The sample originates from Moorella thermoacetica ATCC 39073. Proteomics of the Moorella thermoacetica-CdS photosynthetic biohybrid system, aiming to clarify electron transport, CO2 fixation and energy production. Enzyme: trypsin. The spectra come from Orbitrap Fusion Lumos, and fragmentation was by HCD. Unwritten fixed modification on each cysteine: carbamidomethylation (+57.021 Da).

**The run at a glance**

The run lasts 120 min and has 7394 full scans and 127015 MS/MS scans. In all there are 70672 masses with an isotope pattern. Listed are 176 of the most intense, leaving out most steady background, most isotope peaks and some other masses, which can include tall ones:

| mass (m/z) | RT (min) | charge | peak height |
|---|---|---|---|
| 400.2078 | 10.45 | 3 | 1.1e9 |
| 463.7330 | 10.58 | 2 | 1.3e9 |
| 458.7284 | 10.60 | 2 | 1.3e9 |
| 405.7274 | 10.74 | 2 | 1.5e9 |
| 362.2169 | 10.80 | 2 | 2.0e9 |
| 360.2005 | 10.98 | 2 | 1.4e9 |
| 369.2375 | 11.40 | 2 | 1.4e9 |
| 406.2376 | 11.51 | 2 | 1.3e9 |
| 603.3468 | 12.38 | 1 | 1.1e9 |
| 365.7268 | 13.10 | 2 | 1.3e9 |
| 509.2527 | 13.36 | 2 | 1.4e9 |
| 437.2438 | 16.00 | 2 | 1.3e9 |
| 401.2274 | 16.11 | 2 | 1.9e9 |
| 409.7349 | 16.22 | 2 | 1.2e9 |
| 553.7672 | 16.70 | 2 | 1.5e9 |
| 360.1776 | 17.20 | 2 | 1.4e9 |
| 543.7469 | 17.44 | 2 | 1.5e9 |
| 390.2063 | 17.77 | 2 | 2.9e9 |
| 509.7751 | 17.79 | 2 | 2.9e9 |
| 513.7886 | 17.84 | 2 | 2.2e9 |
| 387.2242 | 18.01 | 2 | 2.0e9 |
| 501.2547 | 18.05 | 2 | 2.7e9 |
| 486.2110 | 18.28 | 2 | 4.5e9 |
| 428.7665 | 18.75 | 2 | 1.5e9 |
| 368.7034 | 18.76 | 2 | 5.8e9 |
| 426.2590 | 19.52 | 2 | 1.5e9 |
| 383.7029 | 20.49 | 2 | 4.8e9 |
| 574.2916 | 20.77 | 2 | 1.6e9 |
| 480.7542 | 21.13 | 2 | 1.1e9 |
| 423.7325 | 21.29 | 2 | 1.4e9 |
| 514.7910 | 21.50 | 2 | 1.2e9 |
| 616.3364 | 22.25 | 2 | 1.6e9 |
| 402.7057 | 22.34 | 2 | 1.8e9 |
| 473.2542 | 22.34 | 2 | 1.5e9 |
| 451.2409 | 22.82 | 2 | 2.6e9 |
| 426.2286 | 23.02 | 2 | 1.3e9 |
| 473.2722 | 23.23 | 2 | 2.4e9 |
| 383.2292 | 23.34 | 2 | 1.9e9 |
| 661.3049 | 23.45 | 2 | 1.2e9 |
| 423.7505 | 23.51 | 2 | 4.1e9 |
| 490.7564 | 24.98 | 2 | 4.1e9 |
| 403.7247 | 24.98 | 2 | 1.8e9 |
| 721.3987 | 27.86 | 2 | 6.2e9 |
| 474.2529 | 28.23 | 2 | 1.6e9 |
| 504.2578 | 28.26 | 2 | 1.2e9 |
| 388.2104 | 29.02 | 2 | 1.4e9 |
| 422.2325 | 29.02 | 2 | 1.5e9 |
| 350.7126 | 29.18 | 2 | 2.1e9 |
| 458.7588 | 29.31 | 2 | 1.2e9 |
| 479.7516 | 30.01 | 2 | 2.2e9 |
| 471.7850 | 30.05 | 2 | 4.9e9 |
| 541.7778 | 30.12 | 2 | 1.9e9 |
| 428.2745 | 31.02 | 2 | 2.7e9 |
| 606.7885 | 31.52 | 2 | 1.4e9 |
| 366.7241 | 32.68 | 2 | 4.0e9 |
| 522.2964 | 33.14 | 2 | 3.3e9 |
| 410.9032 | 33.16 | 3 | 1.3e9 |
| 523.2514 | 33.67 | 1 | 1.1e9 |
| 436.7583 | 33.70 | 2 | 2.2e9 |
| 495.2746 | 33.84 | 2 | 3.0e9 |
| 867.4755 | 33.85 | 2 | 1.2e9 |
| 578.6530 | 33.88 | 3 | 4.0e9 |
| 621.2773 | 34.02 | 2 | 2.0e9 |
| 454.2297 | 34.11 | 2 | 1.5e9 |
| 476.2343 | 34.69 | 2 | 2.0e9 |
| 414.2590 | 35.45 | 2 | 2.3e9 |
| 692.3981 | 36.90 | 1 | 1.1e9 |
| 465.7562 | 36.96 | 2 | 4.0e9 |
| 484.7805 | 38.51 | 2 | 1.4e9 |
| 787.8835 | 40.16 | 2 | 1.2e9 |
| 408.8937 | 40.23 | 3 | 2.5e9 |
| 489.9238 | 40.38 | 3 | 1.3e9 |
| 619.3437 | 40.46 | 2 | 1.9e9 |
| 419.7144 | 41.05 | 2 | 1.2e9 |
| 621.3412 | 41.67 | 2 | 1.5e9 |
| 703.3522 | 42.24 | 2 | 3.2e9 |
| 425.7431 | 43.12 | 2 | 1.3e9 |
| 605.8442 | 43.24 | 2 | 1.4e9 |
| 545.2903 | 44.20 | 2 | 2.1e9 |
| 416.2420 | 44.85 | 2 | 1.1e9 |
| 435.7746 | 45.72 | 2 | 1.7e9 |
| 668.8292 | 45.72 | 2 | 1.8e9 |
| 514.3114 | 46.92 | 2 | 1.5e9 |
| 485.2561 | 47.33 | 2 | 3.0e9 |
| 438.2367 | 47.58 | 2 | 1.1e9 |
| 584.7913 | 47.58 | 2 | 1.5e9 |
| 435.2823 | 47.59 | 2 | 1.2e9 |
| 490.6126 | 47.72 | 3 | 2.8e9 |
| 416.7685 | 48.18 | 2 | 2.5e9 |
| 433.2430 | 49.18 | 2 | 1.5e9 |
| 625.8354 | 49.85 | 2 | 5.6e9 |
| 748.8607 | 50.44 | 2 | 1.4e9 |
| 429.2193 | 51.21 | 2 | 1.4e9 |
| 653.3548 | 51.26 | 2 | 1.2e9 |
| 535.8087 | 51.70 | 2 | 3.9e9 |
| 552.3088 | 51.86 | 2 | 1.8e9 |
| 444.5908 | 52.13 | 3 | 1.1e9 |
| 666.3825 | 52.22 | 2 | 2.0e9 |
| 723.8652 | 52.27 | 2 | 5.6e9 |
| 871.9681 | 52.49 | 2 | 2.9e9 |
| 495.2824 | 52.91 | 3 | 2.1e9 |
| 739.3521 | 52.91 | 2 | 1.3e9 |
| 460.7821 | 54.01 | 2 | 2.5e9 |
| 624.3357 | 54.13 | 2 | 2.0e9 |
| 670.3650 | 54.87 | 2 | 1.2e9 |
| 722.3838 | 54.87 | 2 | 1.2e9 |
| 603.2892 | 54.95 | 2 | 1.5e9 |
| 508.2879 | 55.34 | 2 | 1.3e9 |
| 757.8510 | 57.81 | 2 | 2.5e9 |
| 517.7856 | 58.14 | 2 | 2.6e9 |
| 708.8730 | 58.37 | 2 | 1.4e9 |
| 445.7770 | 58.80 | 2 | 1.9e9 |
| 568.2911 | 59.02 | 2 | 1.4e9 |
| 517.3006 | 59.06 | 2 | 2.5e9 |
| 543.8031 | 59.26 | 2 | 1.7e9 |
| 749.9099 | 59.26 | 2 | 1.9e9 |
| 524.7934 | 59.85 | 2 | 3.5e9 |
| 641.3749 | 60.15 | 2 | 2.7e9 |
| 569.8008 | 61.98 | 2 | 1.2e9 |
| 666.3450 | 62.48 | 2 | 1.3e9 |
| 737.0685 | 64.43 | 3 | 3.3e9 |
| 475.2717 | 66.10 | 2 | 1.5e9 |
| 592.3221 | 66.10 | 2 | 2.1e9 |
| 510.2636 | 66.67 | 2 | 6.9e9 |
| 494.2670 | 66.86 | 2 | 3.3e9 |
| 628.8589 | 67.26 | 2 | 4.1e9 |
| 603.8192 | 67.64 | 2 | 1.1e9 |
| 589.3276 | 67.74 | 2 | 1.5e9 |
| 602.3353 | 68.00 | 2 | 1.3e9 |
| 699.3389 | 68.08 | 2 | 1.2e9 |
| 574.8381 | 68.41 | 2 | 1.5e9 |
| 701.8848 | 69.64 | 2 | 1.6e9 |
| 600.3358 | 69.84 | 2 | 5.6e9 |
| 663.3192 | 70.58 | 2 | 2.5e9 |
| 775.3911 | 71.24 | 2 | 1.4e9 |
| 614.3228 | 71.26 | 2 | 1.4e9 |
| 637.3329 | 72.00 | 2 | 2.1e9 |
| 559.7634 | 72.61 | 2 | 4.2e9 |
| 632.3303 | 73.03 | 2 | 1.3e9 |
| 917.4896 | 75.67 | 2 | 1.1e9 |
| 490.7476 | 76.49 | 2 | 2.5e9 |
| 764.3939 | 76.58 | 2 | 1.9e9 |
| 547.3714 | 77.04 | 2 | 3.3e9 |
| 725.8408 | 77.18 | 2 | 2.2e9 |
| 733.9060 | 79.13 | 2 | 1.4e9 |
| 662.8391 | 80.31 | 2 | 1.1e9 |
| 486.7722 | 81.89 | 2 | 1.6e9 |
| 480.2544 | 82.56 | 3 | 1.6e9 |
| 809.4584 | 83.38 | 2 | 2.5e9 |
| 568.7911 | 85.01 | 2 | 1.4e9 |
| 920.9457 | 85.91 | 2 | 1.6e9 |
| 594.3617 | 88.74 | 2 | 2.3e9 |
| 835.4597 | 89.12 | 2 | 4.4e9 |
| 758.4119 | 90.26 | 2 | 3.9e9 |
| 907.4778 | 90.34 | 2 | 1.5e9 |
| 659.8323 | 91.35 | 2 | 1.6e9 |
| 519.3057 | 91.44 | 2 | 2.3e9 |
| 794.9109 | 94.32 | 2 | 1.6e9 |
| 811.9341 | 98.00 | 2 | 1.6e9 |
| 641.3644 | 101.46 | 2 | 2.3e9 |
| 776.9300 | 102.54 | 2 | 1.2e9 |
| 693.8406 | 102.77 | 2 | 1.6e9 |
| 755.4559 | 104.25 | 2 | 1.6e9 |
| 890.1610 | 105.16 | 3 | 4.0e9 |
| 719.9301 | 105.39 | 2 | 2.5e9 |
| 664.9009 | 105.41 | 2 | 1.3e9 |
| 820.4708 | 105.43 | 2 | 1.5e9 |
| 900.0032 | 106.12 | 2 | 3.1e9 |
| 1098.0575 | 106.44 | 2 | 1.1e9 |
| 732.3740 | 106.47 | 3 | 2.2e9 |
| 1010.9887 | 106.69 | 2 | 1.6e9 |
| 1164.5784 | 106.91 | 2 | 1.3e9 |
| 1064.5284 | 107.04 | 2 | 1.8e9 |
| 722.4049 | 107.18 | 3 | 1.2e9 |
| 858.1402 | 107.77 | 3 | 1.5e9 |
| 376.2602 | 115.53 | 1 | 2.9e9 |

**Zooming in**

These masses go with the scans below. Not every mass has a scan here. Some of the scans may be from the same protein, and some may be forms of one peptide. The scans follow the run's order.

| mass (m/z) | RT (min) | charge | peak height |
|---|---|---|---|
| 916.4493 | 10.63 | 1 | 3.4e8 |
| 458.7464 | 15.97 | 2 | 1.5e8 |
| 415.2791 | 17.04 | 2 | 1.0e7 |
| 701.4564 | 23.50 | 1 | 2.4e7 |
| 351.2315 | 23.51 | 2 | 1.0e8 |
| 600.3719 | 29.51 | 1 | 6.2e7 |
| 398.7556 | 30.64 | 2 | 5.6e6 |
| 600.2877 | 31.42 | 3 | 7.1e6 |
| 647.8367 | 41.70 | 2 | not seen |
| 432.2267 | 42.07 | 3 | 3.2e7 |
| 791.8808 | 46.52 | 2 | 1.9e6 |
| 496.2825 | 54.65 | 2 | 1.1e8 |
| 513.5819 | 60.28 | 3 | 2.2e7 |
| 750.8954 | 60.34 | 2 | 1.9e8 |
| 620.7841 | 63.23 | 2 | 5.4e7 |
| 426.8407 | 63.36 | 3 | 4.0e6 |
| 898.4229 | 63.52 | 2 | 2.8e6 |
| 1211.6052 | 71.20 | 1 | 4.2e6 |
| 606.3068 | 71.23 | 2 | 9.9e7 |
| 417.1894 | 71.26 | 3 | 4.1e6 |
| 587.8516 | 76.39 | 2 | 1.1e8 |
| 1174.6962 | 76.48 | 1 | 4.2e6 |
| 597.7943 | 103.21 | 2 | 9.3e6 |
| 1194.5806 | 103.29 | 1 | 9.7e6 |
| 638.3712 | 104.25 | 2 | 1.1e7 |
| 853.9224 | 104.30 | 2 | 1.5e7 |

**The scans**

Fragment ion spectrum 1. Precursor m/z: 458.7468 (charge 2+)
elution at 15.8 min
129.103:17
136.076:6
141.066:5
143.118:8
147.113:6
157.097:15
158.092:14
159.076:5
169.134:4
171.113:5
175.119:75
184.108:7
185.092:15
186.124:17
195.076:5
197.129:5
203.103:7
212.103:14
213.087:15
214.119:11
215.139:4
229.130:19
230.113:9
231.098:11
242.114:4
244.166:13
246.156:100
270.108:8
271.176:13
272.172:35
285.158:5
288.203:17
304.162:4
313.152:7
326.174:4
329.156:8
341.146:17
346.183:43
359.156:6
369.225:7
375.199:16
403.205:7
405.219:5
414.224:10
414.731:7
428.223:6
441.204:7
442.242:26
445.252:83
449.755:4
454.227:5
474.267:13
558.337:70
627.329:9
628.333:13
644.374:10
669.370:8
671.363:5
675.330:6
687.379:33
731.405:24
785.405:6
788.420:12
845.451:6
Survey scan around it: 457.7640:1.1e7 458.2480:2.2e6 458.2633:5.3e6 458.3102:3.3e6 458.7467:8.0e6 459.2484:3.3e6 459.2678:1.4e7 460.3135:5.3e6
Marked peaks:
- 175.119: y1
- 346.183: y3
- 445.252: y4
- 558.337: y5
- 687.379: y6
- 788.420: y7
- 845.451: y8
- 230.113: b3
- 359.156: b4
- 628.333: b7
- 158.092: y1-NH3
- 329.156: y3-NH3
- 428.223: y4-NH3
- 669.370: y6-H2O
- 414.224: y8-H2O++
- 212.103: b3-H2O
- 341.146: b4-H2O
- 454.227: b5-H2O
- 129.103: int VG-CO
- 141.066: int GT-H2O
- 157.097: int VG
- 159.076: int GT
- 203.103: int TE-CO
- 213.087: int TE-H2O
- 231.098: int TE
Matches:
- AGTEIVGNR	near certain
From: Protein RecA (recA, Q2RJJ6)

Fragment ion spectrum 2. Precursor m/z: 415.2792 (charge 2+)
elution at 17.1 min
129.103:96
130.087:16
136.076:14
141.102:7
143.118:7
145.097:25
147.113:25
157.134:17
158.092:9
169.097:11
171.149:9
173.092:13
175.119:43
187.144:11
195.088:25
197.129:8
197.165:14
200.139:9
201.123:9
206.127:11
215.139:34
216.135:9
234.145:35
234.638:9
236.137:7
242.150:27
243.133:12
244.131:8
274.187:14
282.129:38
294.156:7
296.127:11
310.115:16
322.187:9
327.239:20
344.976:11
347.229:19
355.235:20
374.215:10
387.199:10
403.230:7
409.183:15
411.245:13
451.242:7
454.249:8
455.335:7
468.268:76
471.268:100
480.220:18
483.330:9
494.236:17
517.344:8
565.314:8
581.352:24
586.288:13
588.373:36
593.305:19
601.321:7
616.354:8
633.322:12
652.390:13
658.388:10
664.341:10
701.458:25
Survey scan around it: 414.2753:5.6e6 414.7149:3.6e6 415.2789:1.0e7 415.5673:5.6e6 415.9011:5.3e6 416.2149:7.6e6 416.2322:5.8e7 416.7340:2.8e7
Marked peaks:
- 147.113: y1
- 234.145: y2
- 347.229: y3
- 588.373: y6
- 701.458: y7
- 483.330: b5
- 129.103: y1-H2O
- 130.087: y1-NH3
- 216.135: y2-H2O
- 455.335: a5
Matches:
- KLAGIISK	near certain
From: Protein RecA (recA, Q2RJJ6)
Looks chimeric with: ALHGDVAIGHVR (3+), giving y1 175.119, y2 274.187, b3 322.187, y3 411.245, y4 468.268, b5 494.236, y5 581.352, b6 593.305, y6 652.390, b7 664.341

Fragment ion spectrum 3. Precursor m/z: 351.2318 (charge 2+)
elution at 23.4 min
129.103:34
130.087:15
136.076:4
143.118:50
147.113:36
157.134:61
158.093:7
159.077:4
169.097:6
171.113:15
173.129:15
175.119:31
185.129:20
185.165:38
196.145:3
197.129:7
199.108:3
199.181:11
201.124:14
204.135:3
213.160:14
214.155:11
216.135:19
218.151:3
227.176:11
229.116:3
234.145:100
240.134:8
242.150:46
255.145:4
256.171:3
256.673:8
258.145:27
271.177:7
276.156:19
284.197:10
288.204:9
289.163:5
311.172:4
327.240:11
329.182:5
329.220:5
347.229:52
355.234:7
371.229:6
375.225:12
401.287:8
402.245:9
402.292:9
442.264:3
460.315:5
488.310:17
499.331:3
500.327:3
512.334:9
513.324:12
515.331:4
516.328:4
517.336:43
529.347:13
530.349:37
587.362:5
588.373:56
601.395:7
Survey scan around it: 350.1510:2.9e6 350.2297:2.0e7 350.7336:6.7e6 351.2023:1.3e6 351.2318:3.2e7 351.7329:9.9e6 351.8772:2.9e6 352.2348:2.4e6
Compared with scan 2, the neutral mass is about 128.09 Da lighter. Shared peaks include that scan's y1, y2, y3 and y6. Moved by the same mass: that scan's b5 to 355.234 (b4 here).
Marked peaks:
- 147.113: y1
- 234.145: y2
- 347.229: y3
- 460.315: y4
- 517.336: y5
- 588.373: y6
- 185.129: b2
- 242.150: b3
- 355.234: b4
- 129.103: y1-H2O
- 130.087: y1-NH3
- 216.135: y2-H2O
- 329.220: y3-H2O
- 157.134: a2
- 214.155: a3
- 327.240: a4
- 143.118: int GI-CO
- 171.113: int GI
- 173.129: int IS-CO
- 199.181: int II-CO
- 201.124: int IS
- 227.176: int II
- 284.197: int GII
- 371.229: int GIIS
Matches:
- LAGIISK	very likely
From: Protein RecA (recA, Q2RJJ6)

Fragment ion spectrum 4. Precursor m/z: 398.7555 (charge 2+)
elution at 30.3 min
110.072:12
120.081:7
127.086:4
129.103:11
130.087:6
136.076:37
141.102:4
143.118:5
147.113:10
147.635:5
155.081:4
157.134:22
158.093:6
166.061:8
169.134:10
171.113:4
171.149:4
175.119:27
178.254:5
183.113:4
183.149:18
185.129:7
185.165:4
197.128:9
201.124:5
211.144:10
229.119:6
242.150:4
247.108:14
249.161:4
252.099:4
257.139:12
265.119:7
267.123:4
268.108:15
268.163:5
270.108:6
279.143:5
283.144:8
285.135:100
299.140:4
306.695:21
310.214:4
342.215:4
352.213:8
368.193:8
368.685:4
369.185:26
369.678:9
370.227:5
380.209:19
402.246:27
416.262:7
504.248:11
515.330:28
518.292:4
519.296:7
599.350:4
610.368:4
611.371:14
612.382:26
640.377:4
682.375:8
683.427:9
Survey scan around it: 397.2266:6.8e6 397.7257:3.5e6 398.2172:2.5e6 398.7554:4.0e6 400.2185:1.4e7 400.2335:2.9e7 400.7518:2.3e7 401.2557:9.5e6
Marked peaks:
- 175.119: y1
- 402.246: y3
- 515.330: y4
- 612.382: y5
- 306.695: y5++
- 683.427: y6
- 342.215: y6++
- 185.129: b2
- 158.093: y1-NH3
- 157.134: a2
Matches:
- LAPLINR	near certain
From: Potassium/proton antiporter membrane subunit, CPA2 family (Moth_2065, Q2RGS9)

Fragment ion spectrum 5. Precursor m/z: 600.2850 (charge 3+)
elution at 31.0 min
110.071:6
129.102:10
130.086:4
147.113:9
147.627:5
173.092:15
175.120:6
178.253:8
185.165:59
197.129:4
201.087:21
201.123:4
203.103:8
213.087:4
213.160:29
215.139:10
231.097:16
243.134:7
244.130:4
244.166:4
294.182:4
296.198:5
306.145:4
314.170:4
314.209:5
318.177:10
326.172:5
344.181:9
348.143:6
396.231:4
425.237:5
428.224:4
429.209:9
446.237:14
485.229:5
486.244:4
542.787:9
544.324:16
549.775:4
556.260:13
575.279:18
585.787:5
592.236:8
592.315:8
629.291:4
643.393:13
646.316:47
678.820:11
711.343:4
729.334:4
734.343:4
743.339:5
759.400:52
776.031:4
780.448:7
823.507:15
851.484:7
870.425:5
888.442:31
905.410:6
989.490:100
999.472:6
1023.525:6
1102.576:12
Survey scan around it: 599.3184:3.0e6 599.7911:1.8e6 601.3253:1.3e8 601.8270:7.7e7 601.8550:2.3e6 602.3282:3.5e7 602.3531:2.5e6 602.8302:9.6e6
Marked peaks:
- 175.120: y1
- 544.324: y5
- 643.393: y6
- 780.448: y7
- 851.484: y8
- 1023.525: y10
- 585.787: y11++
- 678.820: y13++
- 743.339: y14++
- 201.087: b2
- 314.170: b3
- 711.343: y14-CH4SO++
- 734.343: y14-H2O++
- 173.092: a2
- 110.071: imm. H
Matches:
- AELEGEM(+15.99)GDAHVGLQAR	near certain
From: Protein RecA (recA, Q2RJJ6)

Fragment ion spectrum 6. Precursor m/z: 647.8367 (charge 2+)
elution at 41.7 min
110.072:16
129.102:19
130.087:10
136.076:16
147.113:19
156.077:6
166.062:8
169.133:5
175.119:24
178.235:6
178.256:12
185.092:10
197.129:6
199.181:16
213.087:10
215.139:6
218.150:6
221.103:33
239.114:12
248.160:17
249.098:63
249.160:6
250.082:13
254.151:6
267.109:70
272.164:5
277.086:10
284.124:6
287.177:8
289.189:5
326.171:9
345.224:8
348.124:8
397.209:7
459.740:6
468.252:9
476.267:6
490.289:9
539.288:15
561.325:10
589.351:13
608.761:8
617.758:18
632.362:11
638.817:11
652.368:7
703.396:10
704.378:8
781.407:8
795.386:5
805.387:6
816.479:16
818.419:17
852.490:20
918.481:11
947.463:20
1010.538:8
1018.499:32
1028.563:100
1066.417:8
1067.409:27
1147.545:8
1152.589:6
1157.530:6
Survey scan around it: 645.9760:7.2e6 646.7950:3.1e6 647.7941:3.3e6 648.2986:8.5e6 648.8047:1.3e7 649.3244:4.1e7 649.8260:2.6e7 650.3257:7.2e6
Marked peaks:
- 147.113: y1
- 248.160: y2
- 490.289: y4
- 561.325: y5
- 632.362: y6
- 703.396: y7
- 816.479: y8
- 1028.563: y10
- 267.109: b2
- 805.387: b8
- 459.740: b9++
- 129.102: y1-H2O
- 130.087: y1-NH3
- 249.098: b2-H2O
- 239.114: a2
- 185.092: int PD-CO
- 213.087: int PD
- 326.171: int PDL
- 397.209: int PDLA
- 110.072: imm. H
Matches:
- EHPDLAAALETK	near certain
From: Protein RecA (recA, Q2RJJ6)
Looks chimeric with: M(+15.99)EAENDLMAVR (2+), giving y1 175.119, b2 277.086, y3 345.224, b3 348.124, y4 476.267, y5 589.351, y6 704.378, y7 818.419, y8 947.463, y9 1018.499, y10 1147.545

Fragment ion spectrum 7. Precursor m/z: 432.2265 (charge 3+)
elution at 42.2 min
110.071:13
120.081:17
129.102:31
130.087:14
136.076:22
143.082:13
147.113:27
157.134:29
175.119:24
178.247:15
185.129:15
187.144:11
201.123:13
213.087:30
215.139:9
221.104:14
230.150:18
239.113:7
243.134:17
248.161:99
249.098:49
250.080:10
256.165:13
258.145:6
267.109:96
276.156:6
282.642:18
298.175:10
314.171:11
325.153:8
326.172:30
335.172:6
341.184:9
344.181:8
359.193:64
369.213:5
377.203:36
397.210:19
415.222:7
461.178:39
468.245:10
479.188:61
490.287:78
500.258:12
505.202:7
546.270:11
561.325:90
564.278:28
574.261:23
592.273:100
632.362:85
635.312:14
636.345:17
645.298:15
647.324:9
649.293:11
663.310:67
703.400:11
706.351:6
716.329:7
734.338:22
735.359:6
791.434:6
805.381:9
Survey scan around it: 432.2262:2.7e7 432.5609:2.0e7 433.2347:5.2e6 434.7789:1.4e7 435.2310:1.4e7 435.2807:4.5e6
The same neutral mass as scan 6, at another charge and at about the same time. The peaks in common include scan 6's b2, b8, y1, y2, y4, y5, y6 and y7.
Marked peaks:
- 147.113: y1
- 248.161: y2
- 377.203: y3
- 490.287: y4
- 561.325: y5
- 632.362: y6
- 703.400: y7
- 267.109: b2
- 479.188: b4
- 592.273: b5
- 663.310: b6
- 805.381: b8
- 129.102: y1-H2O
- 130.087: y1-NH3
- 230.150: y2-H2O
- 359.193: y3-H2O
- 249.098: b2-H2O
- 461.178: b4-H2O
- 574.261: b5-H2O
- 645.298: b6-H2O
- 239.113: a2
- 564.278: a5
- 635.312: a6
- 143.082: int AA
- 157.134: int LA-CO
- 185.129: int LA
- 213.087: int PD
- 215.139: int LE-CO
- 243.134: int LE
- 256.165: int LAA
- 314.171: int ALE
- 326.172: int PDL
- 344.181: int LET
- 397.210: int PDLA
- 415.222: int ALET
- 468.245: int PDLAA
- 110.071: imm. H
Matches:
- EHPDLAAALETK	near certain
From: Protein RecA (recA, Q2RJJ6)

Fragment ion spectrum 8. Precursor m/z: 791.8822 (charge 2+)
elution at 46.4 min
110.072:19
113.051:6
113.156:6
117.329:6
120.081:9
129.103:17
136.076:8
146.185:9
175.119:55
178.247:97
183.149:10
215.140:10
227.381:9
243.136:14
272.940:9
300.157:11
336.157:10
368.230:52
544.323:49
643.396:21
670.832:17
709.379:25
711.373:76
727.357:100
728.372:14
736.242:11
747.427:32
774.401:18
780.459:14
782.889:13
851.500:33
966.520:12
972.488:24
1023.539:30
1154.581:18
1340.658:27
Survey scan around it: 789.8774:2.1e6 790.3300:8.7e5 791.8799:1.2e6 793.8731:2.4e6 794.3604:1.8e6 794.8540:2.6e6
Against scan 5, the neutral mass is about 216.08 Da lighter. Recurring here: scan 5's y1, y5, y6, y7, y8 and y10.
Marked peaks:
- 175.119: y1
- 544.323: y5
- 643.396: y6
- 780.459: y7
- 851.500: y8
- 966.520: y9
- 1023.539: y10
- 1154.581: y11
- 1340.658: y13
- 670.832: y13++
- 243.136: b2
- 300.157: b3
- 215.140: a2
- 782.889: parent-H2O++
- 110.072: imm. H
Matches:
- LEGEMGDAHVGLQAR	near certain
From: Protein RecA (recA, Q2RJJ6)

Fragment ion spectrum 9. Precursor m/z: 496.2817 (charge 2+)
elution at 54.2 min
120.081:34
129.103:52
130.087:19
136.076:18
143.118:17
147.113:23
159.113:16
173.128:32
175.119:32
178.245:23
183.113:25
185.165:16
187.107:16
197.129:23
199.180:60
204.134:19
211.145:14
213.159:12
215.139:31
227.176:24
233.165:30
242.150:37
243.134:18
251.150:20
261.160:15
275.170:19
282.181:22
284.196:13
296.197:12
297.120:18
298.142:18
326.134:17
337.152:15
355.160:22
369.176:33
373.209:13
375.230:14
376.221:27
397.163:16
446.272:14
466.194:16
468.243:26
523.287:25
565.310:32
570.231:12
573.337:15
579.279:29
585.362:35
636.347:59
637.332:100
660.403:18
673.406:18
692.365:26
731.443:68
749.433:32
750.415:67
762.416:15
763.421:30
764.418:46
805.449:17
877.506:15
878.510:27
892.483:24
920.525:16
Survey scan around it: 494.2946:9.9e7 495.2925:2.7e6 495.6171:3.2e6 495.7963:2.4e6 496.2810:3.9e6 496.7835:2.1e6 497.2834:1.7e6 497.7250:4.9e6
Marked peaks:
- 147.113: y1
- 204.134: y2
- 275.170: y3
- 376.221: y4
- 523.287: y5
- 637.332: y6
- 750.415: y7
- 920.525: y9
- 242.150: b3
- 129.103: y1-H2O
- 130.087: y1-NH3
- 187.107: y2-NH3
- 284.196: int GLI
- 120.081: imm. F
Matches:
- AGLINFTAGK	near certain
From: Protein RecA (recA, Q2RJJ6)

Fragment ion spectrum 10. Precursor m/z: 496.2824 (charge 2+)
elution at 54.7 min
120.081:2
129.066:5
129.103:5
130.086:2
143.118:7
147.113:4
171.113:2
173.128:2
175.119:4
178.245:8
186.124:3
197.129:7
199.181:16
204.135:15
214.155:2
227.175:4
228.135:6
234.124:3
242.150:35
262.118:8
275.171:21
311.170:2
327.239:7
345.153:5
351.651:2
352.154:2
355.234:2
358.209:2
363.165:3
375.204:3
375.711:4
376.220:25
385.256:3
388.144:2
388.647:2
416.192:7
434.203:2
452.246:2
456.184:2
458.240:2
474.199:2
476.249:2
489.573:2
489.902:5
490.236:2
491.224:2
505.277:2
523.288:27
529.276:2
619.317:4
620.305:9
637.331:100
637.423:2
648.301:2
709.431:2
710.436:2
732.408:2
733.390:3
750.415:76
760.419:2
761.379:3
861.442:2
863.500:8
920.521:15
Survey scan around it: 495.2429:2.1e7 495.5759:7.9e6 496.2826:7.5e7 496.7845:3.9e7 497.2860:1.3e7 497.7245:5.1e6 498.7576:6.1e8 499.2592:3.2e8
Same precursor as scan 9 and at about the same time. Shared peaks include scan 9's y1, y2, y3, y4, y5, y6, y7 and y9.
Marked peaks:
- 147.113: y1
- 204.135: y2
- 275.171: y3
- 376.220: y4
- 523.288: y5
- 637.331: y6
- 750.415: y7
- 375.711: y7++
- 863.500: y8
- 920.521: y9
- 129.066: b2
- 242.150: b3
- 355.234: b4
- 129.103: y1-H2O
- 130.086: y1-NH3
- 186.124: y2-H2O
- 358.209: y4-H2O
- 505.277: y5-H2O
- 619.317: y6-H2O
- 620.305: y6-NH3
- 732.408: y7-H2O
- 733.390: y7-NH3
- 452.246: b5-NH3
- 214.155: a3
- 327.239: a4
- 143.118: int GL-CO
- 171.113: int GL
- 199.181: int LI-CO
- 227.175: int LI
- 228.135: int IN
- 234.124: int NF-CO
- 262.118: int NF
- 345.153: int NFT-H2O
- 363.165: int NFT
- 375.204: int INF
- 434.203: int NFTA
- 476.249: int INFT
- 120.081: imm. F
Matches:
- AGLINFTAGK	near certain
From: Protein RecA (recA, Q2RJJ6)

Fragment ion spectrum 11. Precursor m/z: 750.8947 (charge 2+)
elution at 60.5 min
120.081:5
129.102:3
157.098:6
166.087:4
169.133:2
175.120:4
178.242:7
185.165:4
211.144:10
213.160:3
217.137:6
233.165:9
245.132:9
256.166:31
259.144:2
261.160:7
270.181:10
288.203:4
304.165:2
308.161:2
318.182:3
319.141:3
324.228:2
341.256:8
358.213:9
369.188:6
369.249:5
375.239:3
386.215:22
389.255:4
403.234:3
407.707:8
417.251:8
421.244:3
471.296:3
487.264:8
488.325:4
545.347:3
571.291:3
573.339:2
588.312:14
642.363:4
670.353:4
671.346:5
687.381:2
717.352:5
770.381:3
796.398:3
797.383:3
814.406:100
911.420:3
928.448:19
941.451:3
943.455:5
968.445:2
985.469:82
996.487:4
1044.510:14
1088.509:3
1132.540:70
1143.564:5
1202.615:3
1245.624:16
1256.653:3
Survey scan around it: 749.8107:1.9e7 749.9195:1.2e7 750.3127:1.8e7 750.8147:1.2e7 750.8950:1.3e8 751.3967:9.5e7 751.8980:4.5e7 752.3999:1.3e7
Marked peaks:
- 175.120: y1
- 386.215: y4
- 487.264: y5
- 588.312: y6
- 717.352: y7
- 814.406: y8
- 407.707: y8++
- 928.448: y9
- 985.469: y10
- 1132.540: y11
- 1245.624: y12
- 157.098: b2
- 256.166: b3
- 369.249: b4
- 573.339: b6
- 687.381: b7
- 369.188: y4-NH3
- 796.398: y8-H2O
- 797.383: y8-NH3
- 911.420: y9-NH3
- 968.445: y10-NH3
- 670.353: b7-NH3
- 129.102: a2
- 341.256: a4
- 545.347: a6
- 185.165: int VL-CO
- 213.160: int VL
- 233.165: int LF-CO
- 261.160: int LF
- 270.181: int GVL
- 318.182: int LFG
- 319.141: int FGN
- 417.251: int GVLF
- 120.081: imm. F
Matches:
- VGVLFGNPETTPGGR	near certain
From: Protein RecA (recA, Q2RJJ6)
Looks chimeric with: LMLVTGNTPGNDLR (2+), giving b2 245.132, y2 288.203, b3 358.213, y6 671.346, y9 943.455, y10 1044.510, y12 1256.653

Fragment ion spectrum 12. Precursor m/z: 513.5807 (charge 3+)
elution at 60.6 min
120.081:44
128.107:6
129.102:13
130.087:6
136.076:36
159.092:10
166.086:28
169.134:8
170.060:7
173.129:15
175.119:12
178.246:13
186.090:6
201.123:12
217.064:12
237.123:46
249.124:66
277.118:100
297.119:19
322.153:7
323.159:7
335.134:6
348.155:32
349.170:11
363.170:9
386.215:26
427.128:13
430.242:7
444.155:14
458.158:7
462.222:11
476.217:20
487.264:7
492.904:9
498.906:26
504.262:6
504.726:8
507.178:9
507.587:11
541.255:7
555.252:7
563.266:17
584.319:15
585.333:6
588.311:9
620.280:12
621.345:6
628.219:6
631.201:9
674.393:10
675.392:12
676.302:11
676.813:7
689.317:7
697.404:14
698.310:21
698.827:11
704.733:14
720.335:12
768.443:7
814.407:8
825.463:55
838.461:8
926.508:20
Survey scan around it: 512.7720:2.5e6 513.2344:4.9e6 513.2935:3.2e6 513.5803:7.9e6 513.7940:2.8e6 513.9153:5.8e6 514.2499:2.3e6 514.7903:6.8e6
Marked peaks:
- 175.119: y1
- 386.215: y4
- 487.264: y5
- 588.311: y6
- 720.335: y14++
- 129.102: a2
- 120.081: imm. F
Matches:
- VGVLFGNPETTPGGR + a calcium ion in place of two protons (+37.947 Da) (site open)	toss-up
From: Protein RecA (recA, Q2RJJ6), if the peptide is right

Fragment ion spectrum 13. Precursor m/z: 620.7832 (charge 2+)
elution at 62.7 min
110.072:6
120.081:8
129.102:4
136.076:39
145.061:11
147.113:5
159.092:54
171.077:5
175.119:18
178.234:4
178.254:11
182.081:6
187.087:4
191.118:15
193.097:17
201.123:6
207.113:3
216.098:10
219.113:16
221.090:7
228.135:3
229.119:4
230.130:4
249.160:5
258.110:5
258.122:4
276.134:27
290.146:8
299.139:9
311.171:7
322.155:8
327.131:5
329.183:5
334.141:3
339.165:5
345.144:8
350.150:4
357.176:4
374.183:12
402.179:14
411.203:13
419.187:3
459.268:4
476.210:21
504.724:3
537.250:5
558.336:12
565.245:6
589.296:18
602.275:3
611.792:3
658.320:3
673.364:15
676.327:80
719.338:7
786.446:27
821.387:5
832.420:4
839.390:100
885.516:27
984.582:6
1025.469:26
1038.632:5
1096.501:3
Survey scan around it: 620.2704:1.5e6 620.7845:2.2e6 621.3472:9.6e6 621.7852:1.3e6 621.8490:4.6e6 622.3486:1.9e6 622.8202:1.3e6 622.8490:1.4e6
Marked peaks:
- 175.119: y1
- 290.146: y2
- 419.187: y3
- 476.210: y4
- 589.296: y5
- 676.327: y6
- 839.390: y7
- 1025.469: y8
- 1096.501: y9
- 145.061: b2
- 216.098: b3
- 402.179: b4
- 565.245: b5
- 658.320: y6-H2O
- 821.387: y7-H2O
- 504.724: y8-NH3++
- 374.183: a4
- 537.250: a5
- 201.123: int SL
- 230.130: int AW-CO
- 258.122: int AW
- 322.155: int WY-CO
- 350.150: int WY
- 136.076: imm. Y
- 159.092: imm. W
Matches:
- SGAWYSLGEDR	near certain
From: Protein RecA (recA, Q2RJJ6)

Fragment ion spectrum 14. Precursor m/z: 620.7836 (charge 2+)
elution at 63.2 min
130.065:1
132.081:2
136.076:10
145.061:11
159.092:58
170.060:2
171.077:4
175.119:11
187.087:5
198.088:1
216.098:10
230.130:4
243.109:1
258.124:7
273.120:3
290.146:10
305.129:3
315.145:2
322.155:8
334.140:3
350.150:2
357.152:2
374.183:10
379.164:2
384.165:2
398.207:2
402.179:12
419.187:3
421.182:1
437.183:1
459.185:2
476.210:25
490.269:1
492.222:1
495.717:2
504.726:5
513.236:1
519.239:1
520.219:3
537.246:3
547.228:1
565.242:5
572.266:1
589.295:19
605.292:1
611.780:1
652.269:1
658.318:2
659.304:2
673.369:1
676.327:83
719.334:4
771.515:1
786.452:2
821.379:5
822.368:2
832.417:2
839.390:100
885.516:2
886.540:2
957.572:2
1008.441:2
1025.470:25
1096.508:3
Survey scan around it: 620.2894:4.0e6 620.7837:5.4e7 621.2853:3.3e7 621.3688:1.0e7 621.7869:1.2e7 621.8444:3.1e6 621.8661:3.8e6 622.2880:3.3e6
The same precursor as scan 13. Recurring here: scan 13's y2, y3, y4, y5, y6, y7, y8 and y9.
Marked peaks:
- 175.119: y1
- 290.146: y2
- 419.187: y3
- 476.210: y4
- 589.295: y5
- 676.327: y6
- 839.390: y7
- 1025.470: y8
- 513.236: y8++
- 1096.508: y9
- 145.061: b2
- 216.098: b3
- 402.179: b4
- 565.242: b5
- 652.269: b6
- 273.120: y2-NH3
- 459.185: y4-NH3
- 572.266: y5-NH3
- 658.318: y6-H2O
- 659.304: y6-NH3
- 821.379: y7-H2O
- 1008.441: y8-NH3
- 504.726: y8-NH3++
- 198.088: b3-H2O
- 384.165: b4-H2O
- 547.228: b5-H2O
- 374.183: a4
- 537.246: a5
- 611.780: parent-H2O++
- 230.130: int AW-CO
- 258.124: int AW
- 315.145: int GAW
- 322.155: int WY-CO
- 350.150: int WY
- 437.183: int WYS
- 136.076: imm. Y
- 159.092: imm. W
Matches:
- SGAWYSLGEDR	near certain
From: Protein RecA (recA, Q2RJJ6)

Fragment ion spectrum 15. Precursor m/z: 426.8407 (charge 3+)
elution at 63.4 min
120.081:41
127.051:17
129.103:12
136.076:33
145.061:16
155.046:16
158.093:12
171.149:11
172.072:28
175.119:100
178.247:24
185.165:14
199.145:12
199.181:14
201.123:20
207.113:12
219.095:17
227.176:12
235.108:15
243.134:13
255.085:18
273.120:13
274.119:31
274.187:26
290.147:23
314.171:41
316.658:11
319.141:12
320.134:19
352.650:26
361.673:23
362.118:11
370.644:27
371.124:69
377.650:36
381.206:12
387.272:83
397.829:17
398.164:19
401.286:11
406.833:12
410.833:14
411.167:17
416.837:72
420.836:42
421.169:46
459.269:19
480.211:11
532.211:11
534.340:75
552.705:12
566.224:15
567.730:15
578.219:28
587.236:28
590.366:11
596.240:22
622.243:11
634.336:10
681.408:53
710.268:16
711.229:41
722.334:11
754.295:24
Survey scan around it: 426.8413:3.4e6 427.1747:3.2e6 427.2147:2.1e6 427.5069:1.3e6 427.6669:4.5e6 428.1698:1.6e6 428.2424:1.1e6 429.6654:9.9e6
Against scan 14, this peptide measures about 37.95 Da heavier. Recurring here: that scan's b2, y1 and y2. Shifted by that mass, divided by the ion's charge: scan 14's y8++ to 532.211.
Marked peaks:
- 175.119: y1
- 290.147: y2
- 532.211: y8++
- 567.730: y9++
- 596.240: y10++
- 397.829: y10+++
- 145.061: b2
- 158.093: y1-NH3
- 273.120: y2-NH3
- 587.236: y10-H2O++
- 127.051: b2-H2O
- 420.836: parent-H2O+++
- 421.169: parent-NH3+++
- 136.076: imm. Y
- 398.164: y10+++ 13C
Matches:
- SGAWYSLGEDR and a calcium ion in place of two protons (+37.947 Da), position not fixed by the fragments	very likely
From: Protein RecA (recA, Q2RJJ6)

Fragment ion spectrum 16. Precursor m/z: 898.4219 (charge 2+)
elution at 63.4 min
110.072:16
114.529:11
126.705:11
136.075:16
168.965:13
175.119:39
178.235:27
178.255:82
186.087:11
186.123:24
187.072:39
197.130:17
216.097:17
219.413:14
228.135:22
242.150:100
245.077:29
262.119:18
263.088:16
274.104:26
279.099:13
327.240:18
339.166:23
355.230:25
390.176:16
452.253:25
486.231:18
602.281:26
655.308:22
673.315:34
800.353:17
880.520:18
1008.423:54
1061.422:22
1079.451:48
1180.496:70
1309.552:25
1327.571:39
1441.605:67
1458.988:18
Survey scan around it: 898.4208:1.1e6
Compared with scan 10, the neutral mass is about 804.28 Da heavier. Shared peaks include that scan's b3 and b4. Shifted by that mass: scan 10's y2 to 1008.423 (y10 here), y3 to 1079.451 (y11 here), y4 to 1180.496 (y12 here), y5 to 1327.571 (y13 here), y6 to 1441.605 (y14 here).
Marked peaks:
- 263.088: y2
- 1008.423: y10
- 1079.451: y11
- 1180.496: y12
- 1327.571: y13
- 1441.605: y14
- 242.150: b3
- 355.230: b4
- 245.077: y2-H2O
- 1309.552: y13-H2O
- 452.253: b5-NH3
- 327.240: a4
- 186.123: int GK
- 187.072: int DA
- 228.135: int IN
- 262.119: int NF
- 274.104: int SGE
Matches:
- AGLINFTAGKEDATSGED	very likely
From: Protein RecA (recA, Q2RJJ6)

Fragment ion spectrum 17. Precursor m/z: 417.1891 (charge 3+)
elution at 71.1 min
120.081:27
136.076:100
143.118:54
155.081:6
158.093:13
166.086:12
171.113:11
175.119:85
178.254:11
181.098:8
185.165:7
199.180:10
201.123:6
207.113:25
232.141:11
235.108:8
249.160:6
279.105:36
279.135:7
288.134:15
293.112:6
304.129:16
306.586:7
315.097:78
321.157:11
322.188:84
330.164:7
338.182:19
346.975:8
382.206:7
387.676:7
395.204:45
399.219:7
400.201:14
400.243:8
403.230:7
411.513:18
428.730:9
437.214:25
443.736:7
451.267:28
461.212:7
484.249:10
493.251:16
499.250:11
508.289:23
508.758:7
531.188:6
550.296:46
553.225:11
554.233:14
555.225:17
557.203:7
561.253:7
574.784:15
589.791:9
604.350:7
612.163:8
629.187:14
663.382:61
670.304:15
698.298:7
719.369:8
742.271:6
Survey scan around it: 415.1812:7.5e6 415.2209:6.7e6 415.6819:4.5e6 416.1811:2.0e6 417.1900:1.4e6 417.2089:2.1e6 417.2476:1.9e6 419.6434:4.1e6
Marked peaks:
- 175.119: y1
- 232.141: y2
- 395.204: y3
- 508.289: y4
- 387.676: y6++
- 461.212: y7++
- 561.253: y9++
- 629.187: b5
- 742.271: b6
- 158.093: y1-NH3
- 604.350: y5-NH3
- 612.163: b5-NH3
- 411.513: parent-NH3+++
- 120.081: imm. F
- 136.076: imm. Y
Matches:
- QAEFDIIYGR + a calcium ion in place of two protons (+37.947 Da) (site open)	very likely
From: Protein RecA (recA, Q2RJJ6)

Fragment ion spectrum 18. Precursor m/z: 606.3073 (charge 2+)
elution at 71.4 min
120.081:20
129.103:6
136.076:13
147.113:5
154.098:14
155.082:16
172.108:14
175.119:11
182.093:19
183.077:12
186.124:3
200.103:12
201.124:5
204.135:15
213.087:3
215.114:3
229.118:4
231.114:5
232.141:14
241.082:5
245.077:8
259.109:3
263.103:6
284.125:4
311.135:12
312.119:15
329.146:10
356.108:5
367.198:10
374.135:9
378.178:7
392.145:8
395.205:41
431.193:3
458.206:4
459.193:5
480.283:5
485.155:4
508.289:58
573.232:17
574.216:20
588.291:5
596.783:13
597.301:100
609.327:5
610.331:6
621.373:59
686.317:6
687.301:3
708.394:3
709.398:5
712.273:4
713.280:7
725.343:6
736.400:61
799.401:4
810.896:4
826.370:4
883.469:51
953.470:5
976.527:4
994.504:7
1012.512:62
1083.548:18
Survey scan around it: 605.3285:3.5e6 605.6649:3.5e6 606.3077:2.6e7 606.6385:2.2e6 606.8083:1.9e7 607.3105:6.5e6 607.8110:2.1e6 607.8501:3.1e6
Compared with scan 17, the neutral mass is about 37.95 Da lighter. The peaks in common include scan 17's y1, y2, y3 and y4.
Marked peaks:
- 175.119: y1
- 232.141: y2
- 395.205: y3
- 508.289: y4
- 621.373: y5
- 736.400: y6
- 883.469: y7
- 1012.512: y8
- 1083.548: y9
- 200.103: b2
- 329.146: b3
- 215.114: y2-NH3
- 378.178: y3-NH3
- 994.504: y8-H2O
- 182.093: b2-H2O
- 183.077: b2-NH3
- 311.135: b3-H2O
- 312.119: b3-NH3
- 458.206: b4-H2O
- 459.193: b4-NH3
- 573.232: b5-H2O
- 574.216: b5-NH3
- 686.317: b6-H2O
- 687.301: b6-NH3
- 799.401: b7-H2O
- 172.108: a2
- 597.301: parent-H2O++
- 201.124: int DI-CO
- 229.118: int DI
- 263.103: int FD
- 374.135: int EFD-H2O
- 392.145: int EFD
- 120.081: imm. F
- 136.076: imm. Y
Matches:
- QAEFDIIYGR	near certain
From: Protein RecA (recA, Q2RJJ6)

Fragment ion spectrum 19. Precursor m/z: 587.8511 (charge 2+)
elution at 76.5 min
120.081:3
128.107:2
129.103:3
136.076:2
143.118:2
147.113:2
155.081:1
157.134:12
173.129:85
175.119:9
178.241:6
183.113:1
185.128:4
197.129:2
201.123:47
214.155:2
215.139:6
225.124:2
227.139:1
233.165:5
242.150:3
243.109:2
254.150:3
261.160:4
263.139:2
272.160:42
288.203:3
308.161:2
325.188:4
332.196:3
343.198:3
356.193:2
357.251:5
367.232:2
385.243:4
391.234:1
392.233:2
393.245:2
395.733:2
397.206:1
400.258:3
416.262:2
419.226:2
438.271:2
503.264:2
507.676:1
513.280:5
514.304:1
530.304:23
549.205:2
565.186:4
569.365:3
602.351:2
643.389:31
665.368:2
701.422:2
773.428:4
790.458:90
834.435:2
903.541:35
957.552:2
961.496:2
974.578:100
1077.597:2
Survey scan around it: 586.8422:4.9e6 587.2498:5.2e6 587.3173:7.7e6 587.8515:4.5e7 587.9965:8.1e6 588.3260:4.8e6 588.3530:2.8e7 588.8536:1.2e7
Marked peaks:
- 175.119: y1
- 288.203: y2
- 416.262: y3
- 530.304: y4
- 643.389: y5
- 790.458: y6
- 395.733: y6++
- 903.541: y7
- 974.578: y8
- 201.123: b2
- 272.160: b3
- 385.243: b4
- 513.280: y4-NH3
- 773.428: y6-NH3
- 957.552: y8-NH3
- 183.113: b2-H2O
- 254.150: b3-H2O
- 367.232: b4-H2O
- 514.304: b5-H2O
- 173.129: a2
- 357.251: a4
- 157.134: int AI-CO
- 185.128: int AI
- 214.155: int QL-CO
- 233.165: int IF-CO
- 242.150: int QL
- 243.109: int NQ
- 261.160: int IF
- 332.196: int AIF
- 356.193: int INQ
- 503.264: int FINQ
- 120.081: imm. F
Matches:
- TVAIFINQLR	near certain
From: Protein RecA (recA, Q2RJJ6)

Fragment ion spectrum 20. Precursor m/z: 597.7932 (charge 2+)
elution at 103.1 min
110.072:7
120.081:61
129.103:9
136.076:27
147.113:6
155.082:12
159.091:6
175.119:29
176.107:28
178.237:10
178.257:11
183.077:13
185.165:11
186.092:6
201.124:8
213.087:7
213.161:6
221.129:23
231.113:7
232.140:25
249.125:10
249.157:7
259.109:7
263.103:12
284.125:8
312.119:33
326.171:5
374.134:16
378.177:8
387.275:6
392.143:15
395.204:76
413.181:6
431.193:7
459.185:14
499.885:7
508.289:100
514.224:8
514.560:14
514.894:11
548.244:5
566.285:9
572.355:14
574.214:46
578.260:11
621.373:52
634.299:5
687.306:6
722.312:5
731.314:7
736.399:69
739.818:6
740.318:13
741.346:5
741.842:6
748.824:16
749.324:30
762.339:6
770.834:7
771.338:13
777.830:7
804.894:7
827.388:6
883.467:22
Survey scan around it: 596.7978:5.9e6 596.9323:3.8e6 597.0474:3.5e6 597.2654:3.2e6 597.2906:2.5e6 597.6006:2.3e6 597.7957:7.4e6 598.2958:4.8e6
Against scan 18, the neutral mass is about 17.03 Da lighter. The peaks in common include scan 18's y1, y2, y3, y4, y5, y6 and y7. Moved by the same mass: scan 18's b2 to 183.077, b3 to 312.119.
Marked peaks:
- 175.119: y1
- 232.140: y2
- 395.204: y3
- 508.289: y4
- 621.373: y5
- 736.399: y6
- 883.467: y7
- 183.077: b2
- 312.119: b3
- 459.185: b4
- 574.214: b5
- 687.306: b6
- 378.177: y3-NH3
- 155.082: a2
- 284.125: a3
- 431.193: a4
- 263.103: int FD
- 374.134: int EFD-H2O
- 392.143: int EFD
- 120.081: imm. F
- 136.076: imm. Y
Matches:
- (-17.03)-QAEFDIIYGR	near certain
From: Protein RecA (recA, Q2RJJ6)

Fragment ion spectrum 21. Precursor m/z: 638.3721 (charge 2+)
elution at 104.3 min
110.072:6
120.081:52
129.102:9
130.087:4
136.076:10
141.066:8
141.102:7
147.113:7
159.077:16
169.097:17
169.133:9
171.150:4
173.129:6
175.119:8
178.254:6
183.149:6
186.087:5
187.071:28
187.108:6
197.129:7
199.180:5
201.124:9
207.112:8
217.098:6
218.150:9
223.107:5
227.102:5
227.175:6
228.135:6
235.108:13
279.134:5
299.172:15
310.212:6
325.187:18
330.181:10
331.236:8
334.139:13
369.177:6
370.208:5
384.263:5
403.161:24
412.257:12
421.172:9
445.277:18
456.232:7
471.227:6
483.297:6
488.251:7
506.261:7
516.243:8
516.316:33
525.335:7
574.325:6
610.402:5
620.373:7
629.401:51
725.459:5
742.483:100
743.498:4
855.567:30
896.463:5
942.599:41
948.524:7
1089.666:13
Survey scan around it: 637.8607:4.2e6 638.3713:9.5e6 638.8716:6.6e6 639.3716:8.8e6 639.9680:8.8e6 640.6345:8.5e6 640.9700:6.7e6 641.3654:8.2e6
Marked peaks:
- 147.113: y1
- 218.150: y2
- 331.236: y3
- 445.277: y4
- 516.316: y5
- 629.401: y6
- 742.483: y7
- 855.567: y8
- 942.599: y9
- 1089.666: y10
- 187.071: b2
- 334.139: b3
- 421.172: b4
- 129.102: y1-H2O
- 130.087: y1-NH3
- 201.124: y2-NH3
- 725.459: y7-NH3
- 403.161: b4-H2O
- 516.243: b5-H2O
- 159.077: a2
- 186.087: int AN
- 199.180: int II-CO
- 207.112: int FS-CO
- 217.098: int FS-H2O
- 227.175: int II
- 228.135: int NL
- 235.108: int FS
- 299.172: int LAN
- 370.208: int ANLA
- 412.257: int ILAN
- 120.081: imm. F
Matches:
- GEFSIILANLAK	near certain
From: Potassium/proton antiporter membrane subunit, CPA2 family (Moth_2065, Q2RGS9)

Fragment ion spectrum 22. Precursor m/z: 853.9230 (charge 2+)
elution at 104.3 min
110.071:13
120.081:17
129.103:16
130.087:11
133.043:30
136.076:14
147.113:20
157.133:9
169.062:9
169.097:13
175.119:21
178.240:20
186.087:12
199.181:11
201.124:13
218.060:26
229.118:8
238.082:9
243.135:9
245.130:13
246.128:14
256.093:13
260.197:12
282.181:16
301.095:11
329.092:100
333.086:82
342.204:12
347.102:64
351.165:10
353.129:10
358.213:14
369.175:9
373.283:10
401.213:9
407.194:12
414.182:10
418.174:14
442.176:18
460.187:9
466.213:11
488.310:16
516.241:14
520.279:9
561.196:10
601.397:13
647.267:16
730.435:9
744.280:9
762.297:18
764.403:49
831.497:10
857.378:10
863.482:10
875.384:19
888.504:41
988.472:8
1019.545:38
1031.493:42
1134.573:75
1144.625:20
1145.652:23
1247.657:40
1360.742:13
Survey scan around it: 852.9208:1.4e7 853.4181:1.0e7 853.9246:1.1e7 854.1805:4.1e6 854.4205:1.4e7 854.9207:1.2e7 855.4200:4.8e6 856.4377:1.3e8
Marked peaks:
- 147.113: y1
- 260.197: y2
- 373.283: y3
- 488.310: y4
- 601.397: y5
- 730.435: y6
- 888.504: y8
- 1019.545: y9
- 1134.573: y10
- 1247.657: y11
- 1360.742: y12
- 347.102: b3
- 460.187: b4
- 129.103: y1-H2O
- 130.087: y1-NH3
- 169.062: b2-H2O
- 329.092: b3-H2O
- 442.176: b4-H2O
- 201.124: int LD-CO
- 218.060: int GC
- 229.118: int LD
- 243.135: int EL
- 342.204: int LLD
- 133.043: imm. C(cam)
Matches:
- EGCLLDMGTELDIIK	near certain
From: Protein RecA (recA, Q2RJJ6)

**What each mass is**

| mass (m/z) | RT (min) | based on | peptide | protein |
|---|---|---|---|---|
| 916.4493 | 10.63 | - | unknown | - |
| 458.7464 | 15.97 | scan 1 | AGTEIVGNR | recA |
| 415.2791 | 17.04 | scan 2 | KLAGIISK | recA |
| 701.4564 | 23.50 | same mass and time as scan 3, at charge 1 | LAGIISK | recA |
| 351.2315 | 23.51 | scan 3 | LAGIISK | recA |
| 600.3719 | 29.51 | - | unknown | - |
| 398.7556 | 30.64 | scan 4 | LAPLINR | Potassium/proton antiporter membrane subunit, CPA2 family (Q2RGS9) |
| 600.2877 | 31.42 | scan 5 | AELEGEM(+15.99)GDAHVGLQAR | recA |
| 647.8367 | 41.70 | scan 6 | EHPDLAAALETK | recA |
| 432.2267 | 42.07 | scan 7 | EHPDLAAALETK | recA |
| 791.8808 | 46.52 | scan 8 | LEGEMGDAHVGLQAR | recA |
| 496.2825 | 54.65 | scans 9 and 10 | AGLINFTAGK | recA |
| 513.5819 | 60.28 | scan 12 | VGVLFGNPETTPGGR, carrying a calcium ion in place of two protons (+37.947 Da) at an undetermined site (only a guess) | recA, if the peptide is right |
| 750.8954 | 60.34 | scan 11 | VGVLFGNPETTPGGR | recA |
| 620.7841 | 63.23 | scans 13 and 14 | SGAWYSLGEDR | recA |
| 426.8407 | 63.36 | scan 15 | SGAWYSLGEDR plus a calcium ion in place of two protons (+37.947 Da), site not determined | recA |
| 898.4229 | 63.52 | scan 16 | AGLINFTAGKEDATSGED | recA |
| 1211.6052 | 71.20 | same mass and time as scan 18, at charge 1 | QAEFDIIYGR | recA |
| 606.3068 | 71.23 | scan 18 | QAEFDIIYGR | recA |
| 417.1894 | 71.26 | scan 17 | QAEFDIIYGR, carrying a calcium ion in place of two protons (+37.947 Da) at an undetermined site | recA |
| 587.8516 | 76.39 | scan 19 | TVAIFINQLR | recA |
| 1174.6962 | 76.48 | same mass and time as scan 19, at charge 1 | TVAIFINQLR | recA |
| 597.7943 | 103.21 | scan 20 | (-17.03)-QAEFDIIYGR | recA |
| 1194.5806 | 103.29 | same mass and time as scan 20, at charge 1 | (-17.03)-QAEFDIIYGR | recA |
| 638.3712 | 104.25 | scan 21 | GEFSIILANLAK | Potassium/proton antiporter membrane subunit, CPA2 family (Q2RGS9) |
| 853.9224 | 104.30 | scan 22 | EGCLLDMGTELDIIK | recA |

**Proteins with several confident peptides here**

- Scans 1, 2, 3, 5, 6, 7, 8, 9, 10, 11, 13, 14, 15, 16, 17, 18, 19, 20 and 22: 13 peptides of Protein RecA (recA, Q2RJJ6). These scans cover residues 157-173, 181-188, 191-200, 203-217, 237-245, 261-270, 275-289, 291-301, 315-326 and 331-348 of its 348 residues. Scan 12 may belong here too.
- Scans 4 and 21: 2 peptides of Potassium/proton antiporter membrane subunit, CPA2 family (Moth_2065, Q2RGS9). These scans cover residues 208-214 and 341-352 of its 408 residues.